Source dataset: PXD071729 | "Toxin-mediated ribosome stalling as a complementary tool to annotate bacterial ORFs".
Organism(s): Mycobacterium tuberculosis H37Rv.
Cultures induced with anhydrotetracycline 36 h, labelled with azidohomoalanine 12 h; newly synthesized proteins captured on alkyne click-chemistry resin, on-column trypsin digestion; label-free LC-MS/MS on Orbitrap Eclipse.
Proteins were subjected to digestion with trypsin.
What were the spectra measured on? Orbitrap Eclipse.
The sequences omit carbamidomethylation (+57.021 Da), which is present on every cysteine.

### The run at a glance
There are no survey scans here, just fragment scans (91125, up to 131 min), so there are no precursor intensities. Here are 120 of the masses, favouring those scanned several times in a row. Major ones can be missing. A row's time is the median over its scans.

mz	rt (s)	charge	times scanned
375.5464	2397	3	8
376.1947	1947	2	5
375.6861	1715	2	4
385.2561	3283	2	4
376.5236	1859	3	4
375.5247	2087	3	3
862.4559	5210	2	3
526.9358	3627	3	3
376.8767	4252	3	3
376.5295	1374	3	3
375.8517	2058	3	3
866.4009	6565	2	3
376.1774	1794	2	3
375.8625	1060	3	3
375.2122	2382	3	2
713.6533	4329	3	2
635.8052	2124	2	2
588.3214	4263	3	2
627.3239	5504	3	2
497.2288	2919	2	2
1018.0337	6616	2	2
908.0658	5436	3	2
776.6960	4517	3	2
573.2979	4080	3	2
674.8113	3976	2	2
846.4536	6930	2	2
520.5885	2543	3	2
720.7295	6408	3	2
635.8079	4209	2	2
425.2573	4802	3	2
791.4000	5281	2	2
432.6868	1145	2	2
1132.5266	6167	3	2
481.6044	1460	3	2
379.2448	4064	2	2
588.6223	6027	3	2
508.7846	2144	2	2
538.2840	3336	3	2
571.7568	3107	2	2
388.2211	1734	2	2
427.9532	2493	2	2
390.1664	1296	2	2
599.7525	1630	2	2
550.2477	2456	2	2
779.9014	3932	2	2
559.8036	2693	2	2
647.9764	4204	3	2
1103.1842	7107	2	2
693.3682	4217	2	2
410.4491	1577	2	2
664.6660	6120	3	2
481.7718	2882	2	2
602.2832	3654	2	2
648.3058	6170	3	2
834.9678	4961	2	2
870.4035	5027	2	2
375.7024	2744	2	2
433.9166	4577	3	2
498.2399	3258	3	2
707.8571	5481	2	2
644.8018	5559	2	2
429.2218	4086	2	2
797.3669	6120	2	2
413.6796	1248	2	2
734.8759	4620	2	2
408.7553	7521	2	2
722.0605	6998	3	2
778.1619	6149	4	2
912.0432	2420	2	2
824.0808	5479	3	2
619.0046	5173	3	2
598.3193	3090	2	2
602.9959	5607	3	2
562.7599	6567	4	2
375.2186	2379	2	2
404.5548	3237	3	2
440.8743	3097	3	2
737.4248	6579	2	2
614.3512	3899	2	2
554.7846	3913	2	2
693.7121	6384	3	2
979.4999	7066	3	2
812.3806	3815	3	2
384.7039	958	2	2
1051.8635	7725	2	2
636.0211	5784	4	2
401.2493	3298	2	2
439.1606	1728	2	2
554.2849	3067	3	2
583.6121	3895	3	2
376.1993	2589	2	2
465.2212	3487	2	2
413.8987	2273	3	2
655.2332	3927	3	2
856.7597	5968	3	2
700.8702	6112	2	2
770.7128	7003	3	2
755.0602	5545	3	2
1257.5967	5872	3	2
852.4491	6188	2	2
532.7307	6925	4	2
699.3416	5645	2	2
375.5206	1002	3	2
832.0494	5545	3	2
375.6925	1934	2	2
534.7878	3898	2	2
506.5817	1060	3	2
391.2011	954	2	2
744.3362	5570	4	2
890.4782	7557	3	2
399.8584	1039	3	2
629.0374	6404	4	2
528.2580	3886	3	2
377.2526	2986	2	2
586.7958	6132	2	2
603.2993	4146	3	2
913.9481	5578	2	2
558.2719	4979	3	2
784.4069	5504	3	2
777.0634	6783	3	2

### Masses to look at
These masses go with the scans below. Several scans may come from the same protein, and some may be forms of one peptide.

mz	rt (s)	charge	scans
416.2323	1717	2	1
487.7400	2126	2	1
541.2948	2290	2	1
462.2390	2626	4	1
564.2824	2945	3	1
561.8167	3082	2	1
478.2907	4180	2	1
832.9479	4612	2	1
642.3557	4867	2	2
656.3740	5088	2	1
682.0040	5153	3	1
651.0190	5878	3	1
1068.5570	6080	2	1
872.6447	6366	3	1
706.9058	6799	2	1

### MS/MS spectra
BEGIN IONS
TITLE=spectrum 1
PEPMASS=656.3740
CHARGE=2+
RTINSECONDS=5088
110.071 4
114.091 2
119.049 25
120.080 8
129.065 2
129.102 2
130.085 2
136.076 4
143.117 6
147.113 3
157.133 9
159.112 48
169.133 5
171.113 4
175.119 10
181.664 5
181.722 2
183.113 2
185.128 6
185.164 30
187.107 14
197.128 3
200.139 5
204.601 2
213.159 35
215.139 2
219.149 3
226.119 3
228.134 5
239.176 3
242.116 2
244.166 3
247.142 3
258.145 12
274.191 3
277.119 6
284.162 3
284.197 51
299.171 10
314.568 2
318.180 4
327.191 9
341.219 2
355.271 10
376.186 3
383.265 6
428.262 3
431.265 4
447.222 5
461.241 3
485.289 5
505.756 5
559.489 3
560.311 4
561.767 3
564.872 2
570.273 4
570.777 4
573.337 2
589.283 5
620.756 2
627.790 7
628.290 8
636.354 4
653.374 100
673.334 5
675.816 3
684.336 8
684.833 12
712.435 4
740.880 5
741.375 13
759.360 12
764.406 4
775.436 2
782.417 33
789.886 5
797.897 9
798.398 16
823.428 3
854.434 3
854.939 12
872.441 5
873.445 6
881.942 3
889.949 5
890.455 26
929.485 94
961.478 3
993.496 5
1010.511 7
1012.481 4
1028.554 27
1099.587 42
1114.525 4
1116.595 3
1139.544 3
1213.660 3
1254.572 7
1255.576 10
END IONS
Ion assignments: 175.119 (y1 +R), 274.191 (y2 +V), 428.262 (y4 +PG), 485.289 (y5 +G), 653.374 (y7 +PA), 327.191 (y7++), 782.417 (y8 +E), 929.485 (y9 +F), 1028.554 (y10 +V), 1099.587 (y11 +A), 213.159 (b2 +VL), 284.197 (b3 +A), 383.265 (b4 +V), 636.354 (y7-NH3), 764.406 (y8-H2O), 185.164 (a2), 355.271 (a4), 129.065 (internal AG), 143.117 (internal AV-CO), 157.133 (internal LA-CO), 171.113 (internal AV), 185.128 (internal LA), 219.149 (internal VF-CO), 226.119 (internal PAG), 247.142 (internal VF), 277.119 (internal FE), 318.180 (internal AVF), 376.186 (internal VFE), 431.265 (internal LAVF), 447.222 (internal AVFE), 120.080 (imm. F)
Top hit: VLAVFEPAGPGVR
Confidence in the match: 0.99

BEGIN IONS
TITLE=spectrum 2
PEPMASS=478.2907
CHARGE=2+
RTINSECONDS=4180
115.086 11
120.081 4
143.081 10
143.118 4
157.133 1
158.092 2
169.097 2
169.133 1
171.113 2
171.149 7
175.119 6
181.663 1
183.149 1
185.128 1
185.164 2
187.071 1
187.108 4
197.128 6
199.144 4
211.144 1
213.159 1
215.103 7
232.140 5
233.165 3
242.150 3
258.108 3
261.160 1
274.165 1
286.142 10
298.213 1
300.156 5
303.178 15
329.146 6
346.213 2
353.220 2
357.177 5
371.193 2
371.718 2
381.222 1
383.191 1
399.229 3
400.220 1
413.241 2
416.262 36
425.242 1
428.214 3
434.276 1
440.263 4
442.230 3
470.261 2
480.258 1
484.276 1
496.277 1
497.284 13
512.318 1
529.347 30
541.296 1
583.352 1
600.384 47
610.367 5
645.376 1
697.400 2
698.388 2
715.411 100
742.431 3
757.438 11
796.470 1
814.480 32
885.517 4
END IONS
Ion assignments: 175.119 (y1 +R), 440.263 (y4 +PPA), 497.284 (y5 +G), 610.367 (y6 +L), 757.438 (y7 +F), 199.144 (b2 +VV), 346.213 (b3 +F), 158.092 (y1-NH3), 480.258 (y5-NH3), 171.149 (a2), 120.081 (imm. F)
Top hit: VVFLGPPAR
Confidence in the match: 0.90

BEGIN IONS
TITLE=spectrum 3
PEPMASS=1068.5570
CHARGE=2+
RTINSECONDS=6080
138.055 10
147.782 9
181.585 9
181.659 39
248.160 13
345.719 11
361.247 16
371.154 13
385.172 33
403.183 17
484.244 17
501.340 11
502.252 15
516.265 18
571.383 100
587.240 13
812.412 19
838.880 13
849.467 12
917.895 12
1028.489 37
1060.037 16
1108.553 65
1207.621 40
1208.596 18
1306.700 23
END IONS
Ion assignments: 248.160 (y2 +TK), 361.247 (y3 +L), 571.383 (y5 +PL), 849.467 (y7 +YD), 1108.553 (y10 +GSD), 1207.621 (y11 +V), 1306.700 (y12 +V), 502.252 (b5), 371.154 (b4-H2O), 484.244 (b5-H2O), 812.412 (b9-H2O), 1060.037 (precursor-NH3++), 403.183 (internal DSSL)
Top hit: VDSSLLGGTVVGSDYDPLLTK
Confidence in the match: 0.90

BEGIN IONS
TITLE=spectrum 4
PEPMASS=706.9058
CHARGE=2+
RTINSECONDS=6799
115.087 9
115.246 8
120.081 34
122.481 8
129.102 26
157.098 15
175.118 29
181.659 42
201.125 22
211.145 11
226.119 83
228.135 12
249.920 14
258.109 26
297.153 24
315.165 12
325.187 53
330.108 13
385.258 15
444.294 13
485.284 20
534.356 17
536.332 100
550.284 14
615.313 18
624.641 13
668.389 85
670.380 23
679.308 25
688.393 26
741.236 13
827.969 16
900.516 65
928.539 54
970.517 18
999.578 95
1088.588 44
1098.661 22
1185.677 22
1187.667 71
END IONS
Ion assignments: 175.118 (y1 +R), 385.258 (y3 +PL), 668.389 (y5 +PW), 928.539 (y7 +FL), 999.578 (y8 +A), 1098.661 (y9 +V), 1185.677 (y10 +S), 157.098 (b2 +GV), 228.135 (b3 +A), 315.165 (b4 +S), 297.153 (b4-H2O), 129.102 (a2), 120.081 (imm. F)
Top hit: GVASVAFLPWPLR
Confidence in the match: 0.99

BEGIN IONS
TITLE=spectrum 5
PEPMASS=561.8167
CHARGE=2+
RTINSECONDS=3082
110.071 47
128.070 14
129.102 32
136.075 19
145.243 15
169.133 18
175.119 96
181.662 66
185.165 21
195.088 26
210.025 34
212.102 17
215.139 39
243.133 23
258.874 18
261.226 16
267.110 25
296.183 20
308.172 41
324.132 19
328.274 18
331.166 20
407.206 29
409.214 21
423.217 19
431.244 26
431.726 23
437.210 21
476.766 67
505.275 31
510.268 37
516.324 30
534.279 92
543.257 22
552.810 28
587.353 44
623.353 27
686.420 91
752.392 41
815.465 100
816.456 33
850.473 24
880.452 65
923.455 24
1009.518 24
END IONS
Ion assignments: 175.119 (y1 +R), 587.353 (y5), 686.420 (y6 +V), 815.465 (y7 +E), 476.766 (y8++ +H), 505.275 (y9++ +G), 308.172 (b3 +IGH), 437.210 (b4 +E), 552.810 (precursor-H2O++), 324.132 (internal GHE), 110.071 (imm. H)
Top hit: IGHEVAIIDR
Confidence in the match: 0.99
Likely co-fragmented peptide: LEQEIATYR [z=2] - 243.133 (b2), 510.268 (y4), 623.353 (y5), 752.392 (y6), 880.452 (y7)

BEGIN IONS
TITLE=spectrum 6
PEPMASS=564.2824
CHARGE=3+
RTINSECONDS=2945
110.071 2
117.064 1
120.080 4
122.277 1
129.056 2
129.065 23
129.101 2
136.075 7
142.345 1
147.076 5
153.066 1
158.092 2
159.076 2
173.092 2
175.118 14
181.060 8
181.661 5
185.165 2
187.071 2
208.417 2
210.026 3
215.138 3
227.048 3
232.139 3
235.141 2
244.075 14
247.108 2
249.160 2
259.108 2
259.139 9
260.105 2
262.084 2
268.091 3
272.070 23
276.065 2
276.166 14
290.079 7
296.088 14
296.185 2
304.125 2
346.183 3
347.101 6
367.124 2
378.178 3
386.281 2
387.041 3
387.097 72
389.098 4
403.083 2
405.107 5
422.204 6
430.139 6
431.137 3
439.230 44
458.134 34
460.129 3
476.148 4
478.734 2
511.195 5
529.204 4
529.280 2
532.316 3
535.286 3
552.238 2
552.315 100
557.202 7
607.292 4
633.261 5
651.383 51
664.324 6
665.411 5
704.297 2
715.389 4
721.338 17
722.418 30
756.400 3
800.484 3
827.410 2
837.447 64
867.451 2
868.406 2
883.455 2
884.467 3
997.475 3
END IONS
Ion assignments: 175.118 (y1 +R), 232.139 (y2 +G), 633.261 (y6), 704.297 (y7 +A), 552.315 (b6), 665.411 (b7 +L), 158.092 (y1-NH3), 721.338 (b15-NH3++), 136.075 (imm. Y)
Top hit: ALRPGGLYGTAGDNDGR at M+1
Confidence in the match: 0.35

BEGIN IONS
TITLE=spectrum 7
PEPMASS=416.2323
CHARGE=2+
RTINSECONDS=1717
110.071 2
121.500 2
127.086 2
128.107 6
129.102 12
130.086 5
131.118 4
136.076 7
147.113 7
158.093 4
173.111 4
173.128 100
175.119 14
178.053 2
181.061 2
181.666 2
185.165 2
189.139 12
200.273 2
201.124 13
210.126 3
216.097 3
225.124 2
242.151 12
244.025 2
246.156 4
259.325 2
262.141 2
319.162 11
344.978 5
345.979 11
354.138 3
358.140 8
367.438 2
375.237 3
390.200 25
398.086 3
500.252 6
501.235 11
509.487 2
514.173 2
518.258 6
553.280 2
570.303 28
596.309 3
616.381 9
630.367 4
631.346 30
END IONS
Ion assignments: 147.113 (y1 +K), 262.141 (y2 +D), 319.162 (y3 +G), 390.200 (y4 +A), 518.258 (y5 +Q), 631.346 (y6 +L), 201.124 (b2 +TV), 129.102 (y1-H2O), 130.086 (y1-NH3), 500.252 (y5-H2O), 501.235 (y5-NH3), 173.128 (a2), 242.151 (internal LQ)
Top hit: TVLQAGDK
Confidence in the match: 0.99

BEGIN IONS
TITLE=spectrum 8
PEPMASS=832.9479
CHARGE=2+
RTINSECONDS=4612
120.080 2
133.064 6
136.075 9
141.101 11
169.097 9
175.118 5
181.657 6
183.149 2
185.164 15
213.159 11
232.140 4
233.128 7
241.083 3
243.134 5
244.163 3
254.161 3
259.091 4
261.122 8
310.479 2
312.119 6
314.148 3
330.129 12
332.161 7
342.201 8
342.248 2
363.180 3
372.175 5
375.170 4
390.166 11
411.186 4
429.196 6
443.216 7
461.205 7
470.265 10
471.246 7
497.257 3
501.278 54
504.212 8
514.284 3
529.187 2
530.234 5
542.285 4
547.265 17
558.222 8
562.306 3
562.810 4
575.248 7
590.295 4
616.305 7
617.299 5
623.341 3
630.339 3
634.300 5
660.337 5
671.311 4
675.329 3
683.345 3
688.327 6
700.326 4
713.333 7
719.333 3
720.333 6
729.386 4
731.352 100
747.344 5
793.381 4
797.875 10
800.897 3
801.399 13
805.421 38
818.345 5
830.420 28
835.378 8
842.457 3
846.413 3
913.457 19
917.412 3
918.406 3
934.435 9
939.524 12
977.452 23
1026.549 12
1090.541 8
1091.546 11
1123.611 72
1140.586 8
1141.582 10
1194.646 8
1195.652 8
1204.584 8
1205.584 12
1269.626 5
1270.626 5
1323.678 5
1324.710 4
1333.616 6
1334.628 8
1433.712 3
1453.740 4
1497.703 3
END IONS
Ion assignments: 175.118 (y1 +R), 501.278 (y4 +PQT), 616.305 (y5 +D), 729.386 (y6 +L), 842.457 (y7 +L), 939.524 (y8 +P), 470.265 (y8++), 1026.549 (y9 +S), 1123.611 (y10 +P), 562.306 (y10++), 1194.646 (y11 +A), 1323.678 (y12 +E), 213.159 (b2 +VI), 342.201 (b3 +E), 471.246 (b4 +E), 542.285 (b5 +A), 185.164 (a2), 514.284 (a5), 312.119 (internal EEA-H2O), 330.129 (internal EEA), 372.175 (internal IEE), 623.341 (internal PSPLLD), 562.810 (y10++ iso1), 1195.652 (y11 iso1)
Top hit: VIEEAPSPLLDPQTR
Confidence in the match: 0.99
Likely co-fragmented peptide: APYENLM(ox)VPSPSMGR [z=2] - 169.097 (b2), 232.140 (y2), 332.161 (b3), 363.180 (y3), 461.205 (b4), 547.265 (y5), 575.248 (b5), 634.300 (y6), 688.327 (b6), 731.352 (y7), 830.420 (y8), 934.435 (b8), 977.452 (y9), 1090.541 (y10), 1204.584 (y11), 1333.616 (y12)

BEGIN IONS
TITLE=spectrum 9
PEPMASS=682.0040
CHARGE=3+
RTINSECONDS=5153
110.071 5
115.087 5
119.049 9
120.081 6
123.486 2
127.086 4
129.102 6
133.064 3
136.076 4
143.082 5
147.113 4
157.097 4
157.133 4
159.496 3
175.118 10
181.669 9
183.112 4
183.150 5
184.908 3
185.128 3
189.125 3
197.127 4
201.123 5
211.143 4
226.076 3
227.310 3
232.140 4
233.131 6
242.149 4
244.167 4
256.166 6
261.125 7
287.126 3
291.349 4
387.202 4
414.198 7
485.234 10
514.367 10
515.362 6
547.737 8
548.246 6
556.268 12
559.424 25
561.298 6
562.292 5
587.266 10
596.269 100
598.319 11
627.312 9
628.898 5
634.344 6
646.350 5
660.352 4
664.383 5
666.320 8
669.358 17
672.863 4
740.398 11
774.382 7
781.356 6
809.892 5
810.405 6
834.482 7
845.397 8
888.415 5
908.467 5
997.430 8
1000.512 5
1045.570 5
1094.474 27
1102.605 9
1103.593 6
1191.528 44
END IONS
Ion assignments: 175.118 (y1 +R), 666.320 (y6), 781.356 (y7 +D), 997.430 (y9 +SE), 1094.474 (y10 +P), 547.737 (y10++), 1191.528 (y11 +P), 596.269 (y11++), 143.082 (b2 +AA), 414.198 (b5 +EAA), 485.234 (b6 +A), 598.319 (b7 +I), 669.358 (b8 +A), 740.398 (b9 +A), 587.266 (y11-H2O++), 115.087 (a2), 157.133 (internal AI-CO), 183.150 (internal LP-CO), 185.128 (internal AI), 211.143 (internal LP), 256.166 (internal AAI), 120.081 (imm. F)
Top hit: AAEAAAIAALPPSEDFESGAR
Confidence in the match: 0.99

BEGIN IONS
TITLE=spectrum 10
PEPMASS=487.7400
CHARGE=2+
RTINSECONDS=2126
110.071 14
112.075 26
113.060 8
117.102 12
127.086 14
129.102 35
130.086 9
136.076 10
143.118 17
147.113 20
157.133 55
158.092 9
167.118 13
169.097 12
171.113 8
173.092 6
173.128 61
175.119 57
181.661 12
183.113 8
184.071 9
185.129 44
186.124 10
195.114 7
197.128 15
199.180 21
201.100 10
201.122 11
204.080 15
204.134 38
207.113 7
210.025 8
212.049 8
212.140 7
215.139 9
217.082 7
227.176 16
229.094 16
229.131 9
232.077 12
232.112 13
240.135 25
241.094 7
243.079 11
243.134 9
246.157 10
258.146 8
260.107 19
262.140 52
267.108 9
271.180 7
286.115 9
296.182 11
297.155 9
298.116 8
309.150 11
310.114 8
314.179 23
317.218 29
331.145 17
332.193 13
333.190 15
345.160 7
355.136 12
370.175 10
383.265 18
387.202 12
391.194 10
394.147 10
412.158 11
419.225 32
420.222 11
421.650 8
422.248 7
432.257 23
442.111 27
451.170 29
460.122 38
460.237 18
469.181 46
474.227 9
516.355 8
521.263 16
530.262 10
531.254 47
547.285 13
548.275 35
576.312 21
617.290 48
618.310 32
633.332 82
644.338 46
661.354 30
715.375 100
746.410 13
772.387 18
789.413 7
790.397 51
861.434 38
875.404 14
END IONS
Ion assignments: 175.119 (y1 +R), 387.202 (y3 +PD), 474.227 (y4 +S), 531.254 (y5 +G), 644.338 (y6 +L), 715.375 (y7 +A), 875.404 (y8 +C), 260.107 (b2 +VC), 331.145 (b3 +A), 158.092 (y1-NH3), 370.175 (y3-NH3), 232.112 (a2)
Top hit: VCALGSPDR
Confidence in the match: 0.99
Likely co-fragmented peptide: LAELESQGK [z=2] - 147.113 (y1), 185.129 (b2), 204.134 (y2), 332.193 (y3), 419.225 (y4), 661.354 (y6), 790.397 (y7), 861.434 (y8)

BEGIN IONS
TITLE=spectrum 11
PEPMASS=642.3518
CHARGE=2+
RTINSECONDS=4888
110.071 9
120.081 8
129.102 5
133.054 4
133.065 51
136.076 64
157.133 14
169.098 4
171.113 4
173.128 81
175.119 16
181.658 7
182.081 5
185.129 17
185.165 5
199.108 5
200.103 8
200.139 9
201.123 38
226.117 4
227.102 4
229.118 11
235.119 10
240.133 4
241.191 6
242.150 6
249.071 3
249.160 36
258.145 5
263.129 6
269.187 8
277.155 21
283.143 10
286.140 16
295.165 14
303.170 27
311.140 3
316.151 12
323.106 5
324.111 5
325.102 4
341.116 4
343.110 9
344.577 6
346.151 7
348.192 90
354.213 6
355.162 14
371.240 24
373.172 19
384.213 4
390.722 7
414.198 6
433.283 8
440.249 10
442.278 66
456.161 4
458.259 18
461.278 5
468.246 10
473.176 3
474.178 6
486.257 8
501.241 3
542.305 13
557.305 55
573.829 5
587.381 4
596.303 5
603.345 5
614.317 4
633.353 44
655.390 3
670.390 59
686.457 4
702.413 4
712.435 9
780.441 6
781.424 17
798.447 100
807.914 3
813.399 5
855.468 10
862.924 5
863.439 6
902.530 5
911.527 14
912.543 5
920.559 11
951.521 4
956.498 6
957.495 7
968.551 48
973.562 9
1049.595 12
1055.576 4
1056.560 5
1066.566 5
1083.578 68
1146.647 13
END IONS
Ion assignments: 175.119 (y1 +R), 371.240 (y3 +PV), 442.278 (y4 +A), 557.305 (y5 +D), 670.390 (y6 +I), 798.447 (y7 +Q), 911.527 (y8 +L), 968.551 (y9 +G), 1083.578 (y10 +D), 201.123 (b2 +SL), 316.151 (b3 +D), 373.172 (b4 +G), 486.257 (b5 +L), 614.317 (b6 +Q), 354.213 (y3-NH3), 780.441 (y7-H2O), 781.424 (y7-NH3), 390.722 (y7-H2O++), 951.521 (y9-NH3), 355.162 (b4-H2O), 468.246 (b5-H2O), 596.303 (b6-H2O), 173.128 (a2), 458.259 (a5), 633.353 (precursor-H2O++), 169.098 (internal AP), 171.113 (internal GL), 229.118 (internal LD), 242.150 (internal LQ), 286.140 (internal LDG), 414.198 (internal DGLQ)
Top hit: SLDGLQIDAPVR
Confidence in the match: 0.99

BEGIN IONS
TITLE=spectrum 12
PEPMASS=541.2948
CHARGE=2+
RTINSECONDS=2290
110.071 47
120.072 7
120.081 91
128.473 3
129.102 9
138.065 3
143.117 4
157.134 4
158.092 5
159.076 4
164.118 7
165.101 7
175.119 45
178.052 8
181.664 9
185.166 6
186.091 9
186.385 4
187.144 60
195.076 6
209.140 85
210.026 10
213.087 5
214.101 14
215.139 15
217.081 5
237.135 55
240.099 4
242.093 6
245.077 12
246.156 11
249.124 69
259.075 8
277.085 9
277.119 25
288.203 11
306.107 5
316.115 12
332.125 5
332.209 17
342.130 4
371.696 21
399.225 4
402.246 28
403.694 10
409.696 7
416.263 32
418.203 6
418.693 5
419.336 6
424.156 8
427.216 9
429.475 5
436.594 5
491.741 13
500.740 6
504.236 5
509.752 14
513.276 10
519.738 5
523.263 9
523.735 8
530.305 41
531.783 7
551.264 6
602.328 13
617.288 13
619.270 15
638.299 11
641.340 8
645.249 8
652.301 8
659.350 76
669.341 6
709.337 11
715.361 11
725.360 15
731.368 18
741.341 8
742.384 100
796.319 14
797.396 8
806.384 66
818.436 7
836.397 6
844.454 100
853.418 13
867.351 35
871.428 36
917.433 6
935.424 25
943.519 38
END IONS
Ion assignments: 175.119 (y1 +R), 416.263 (y4 +AAV), 602.328 (y6 +AD), 731.368 (y7 +E), 844.454 (y8 +L), 943.519 (y9 +V), 237.135 (b2 +HV), 158.092 (y1-NH3), 513.276 (y5-H2O), 332.209 (b3-H2O), 209.140 (a2), 316.115 (internal EAD), 110.071 (imm. H)
Top hit: HVLEADAAVR at M+1
Confidence in the match: 0.99

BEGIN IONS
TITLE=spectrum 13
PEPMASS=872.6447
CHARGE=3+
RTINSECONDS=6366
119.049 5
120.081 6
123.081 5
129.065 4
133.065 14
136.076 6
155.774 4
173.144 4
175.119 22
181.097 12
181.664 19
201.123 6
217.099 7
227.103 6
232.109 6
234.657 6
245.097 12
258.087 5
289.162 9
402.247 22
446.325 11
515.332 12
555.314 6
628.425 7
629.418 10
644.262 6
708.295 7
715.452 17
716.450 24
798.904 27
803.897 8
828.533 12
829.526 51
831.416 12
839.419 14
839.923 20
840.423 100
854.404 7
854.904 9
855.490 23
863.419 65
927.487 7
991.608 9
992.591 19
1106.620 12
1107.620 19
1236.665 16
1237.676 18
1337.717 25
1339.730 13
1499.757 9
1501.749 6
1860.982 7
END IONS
Ion assignments: no ion series assigned
Top hit: unidentified

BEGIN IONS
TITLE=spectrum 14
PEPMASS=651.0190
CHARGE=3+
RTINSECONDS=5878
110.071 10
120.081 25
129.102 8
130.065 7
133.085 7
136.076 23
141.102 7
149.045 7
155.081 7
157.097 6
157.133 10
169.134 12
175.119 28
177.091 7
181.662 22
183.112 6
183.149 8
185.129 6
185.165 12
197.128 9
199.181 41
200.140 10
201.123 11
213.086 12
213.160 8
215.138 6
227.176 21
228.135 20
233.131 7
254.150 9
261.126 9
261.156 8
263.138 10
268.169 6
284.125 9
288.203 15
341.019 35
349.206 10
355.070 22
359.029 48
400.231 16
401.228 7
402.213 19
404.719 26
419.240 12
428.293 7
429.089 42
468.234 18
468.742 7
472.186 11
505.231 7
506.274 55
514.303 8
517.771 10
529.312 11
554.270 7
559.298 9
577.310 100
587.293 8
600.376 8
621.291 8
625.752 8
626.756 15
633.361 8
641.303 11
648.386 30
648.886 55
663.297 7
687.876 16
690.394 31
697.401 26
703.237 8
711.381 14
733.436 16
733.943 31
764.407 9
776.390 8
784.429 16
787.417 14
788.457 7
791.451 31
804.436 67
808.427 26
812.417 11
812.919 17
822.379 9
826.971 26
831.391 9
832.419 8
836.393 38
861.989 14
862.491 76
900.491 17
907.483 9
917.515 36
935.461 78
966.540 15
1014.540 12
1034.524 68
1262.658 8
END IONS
Ion assignments: 175.119 (y1 +R), 419.240 (y3 +PF), 506.274 (y4 +S), 577.310 (y5 +A), 690.394 (y6 +L), 804.436 (y7 +N), 917.515 (y8 +L), 185.129 (b2 +LA), 836.393 (b8), 935.461 (b9 +V), 468.234 (b9++), 1034.524 (b10 +V), 517.771 (b10++), 687.876 (b13++ +LNL), 401.228 (y3-H2O), 402.213 (y3-NH3), 559.298 (y5-H2O), 787.417 (y7-NH3), 900.491 (y8-NH3), 157.133 (a2), 110.071 (imm. H), 120.081 (imm. F)
Top hit: LAAQHADEVVLNLASPFR
Confidence in the match: 0.99

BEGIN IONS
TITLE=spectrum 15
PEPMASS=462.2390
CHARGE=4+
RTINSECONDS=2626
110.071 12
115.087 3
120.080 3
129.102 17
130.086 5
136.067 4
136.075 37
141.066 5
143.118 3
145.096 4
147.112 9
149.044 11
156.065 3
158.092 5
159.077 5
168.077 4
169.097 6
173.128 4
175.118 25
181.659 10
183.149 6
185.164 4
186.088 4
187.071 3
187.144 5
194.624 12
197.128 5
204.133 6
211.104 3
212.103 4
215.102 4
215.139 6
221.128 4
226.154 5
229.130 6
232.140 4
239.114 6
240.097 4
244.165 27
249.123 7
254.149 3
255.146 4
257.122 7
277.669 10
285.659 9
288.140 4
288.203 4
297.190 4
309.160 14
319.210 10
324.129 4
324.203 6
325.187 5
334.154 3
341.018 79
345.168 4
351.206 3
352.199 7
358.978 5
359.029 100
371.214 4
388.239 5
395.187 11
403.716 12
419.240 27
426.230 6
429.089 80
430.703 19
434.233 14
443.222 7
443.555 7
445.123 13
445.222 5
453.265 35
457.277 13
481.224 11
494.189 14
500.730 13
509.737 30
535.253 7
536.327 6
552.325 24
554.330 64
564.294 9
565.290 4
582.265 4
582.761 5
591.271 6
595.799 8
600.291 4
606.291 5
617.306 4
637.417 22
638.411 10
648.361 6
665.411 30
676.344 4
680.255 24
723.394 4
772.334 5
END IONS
Ion assignments: 175.118 (y1 +R), 388.239 (y3 +GR), 194.624 (y3++), 130.086 (y3+++), 617.306 (y5 +ND), 309.160 (y5++), 395.187 (y7++ +GD), 430.703 (y8++ +A), 481.224 (y9++ +T), 509.737 (y10++ +G), 591.271 (y11++ +Y), 552.325 (b6), 665.411 (b7 +L), 158.092 (y1-NH3), 371.214 (y3-NH3), 600.291 (y5-NH3), 772.334 (y7-NH3), 500.730 (y10-H2O++), 582.265 (y11-H2O++), 582.761 (y11-NH3++), 324.203 (b3-NH3), 637.417 (a7), 212.103 (internal PGG), 325.187 (internal PGGL), 136.075 (imm. Y)
Top hit: ALRPGGLYGTAGDNDGRR
Confidence in the match: 0.99

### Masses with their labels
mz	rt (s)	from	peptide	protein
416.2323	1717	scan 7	TVLQAGDK	ceoB
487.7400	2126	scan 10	VCALGSPDR	Hypothetical oxidoreductase (O05772)
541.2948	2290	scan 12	HVLEADAAVR at M+1	accA1
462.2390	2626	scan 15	ALRPGGLYGTAGDNDGRR	Hypothetical oxidoreductase (O05772)
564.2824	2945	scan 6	ALRPGGLYGTAGDNDGR at M+1 (only a guess)	Hypothetical oxidoreductase (O05772), if the peptide is right
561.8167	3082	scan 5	IGHEVAIIDR	ceoB
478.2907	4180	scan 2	VVFLGPPAR	accA1
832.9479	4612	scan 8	VIEEAPSPLLDPQTR	accA1
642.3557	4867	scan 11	SLDGLQIDAPVR	Rv2237
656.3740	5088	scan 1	VLAVFEPAGPGVR	accA1
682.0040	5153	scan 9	AAEAAAIAALPPSEDFESGAR	ceoB
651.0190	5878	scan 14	LAAQHADEVVLNLASPFR	Hypothetical oxidoreductase (O05772)
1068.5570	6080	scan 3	VDSSLLGGTVVGSDYDPLLTK	accA1
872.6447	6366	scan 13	not assigned	-
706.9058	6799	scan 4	GVASVAFLPWPLR	Rv2237

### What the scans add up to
- Scans 1, 2, 3, 8 and 12: 5 peptides of Biotin-dependent 3-methylcrotonyl-coenzyme A carboxylase alpha1 subunit (accA1, P9WPQ3). These scans cover residues 41-50, 100-108, 238-252 and 357-390 of its 654 residues.
- Scans 4 and 11: 2 peptides of Uncharacterized protein Rv2237 (Rv2237, P9WLH1). These scans cover residues 151-162 and 167-179 of its 255 residues.
- Scans 5, 7 and 9: 3 peptides of Trk system potassium uptake protein TrkA (ceoB, I6XF25). These scans cover residues 22-31, 189-196 and 206-226 of its 227 residues.
- Scans 10, 14 and 15: 3 peptides of Hypothetical oxidoreductase (Rv3093c, O05772). These scans cover residues 168-185, 275-283 and 317-334 of its 334 residues. Scan 6 may belong here too.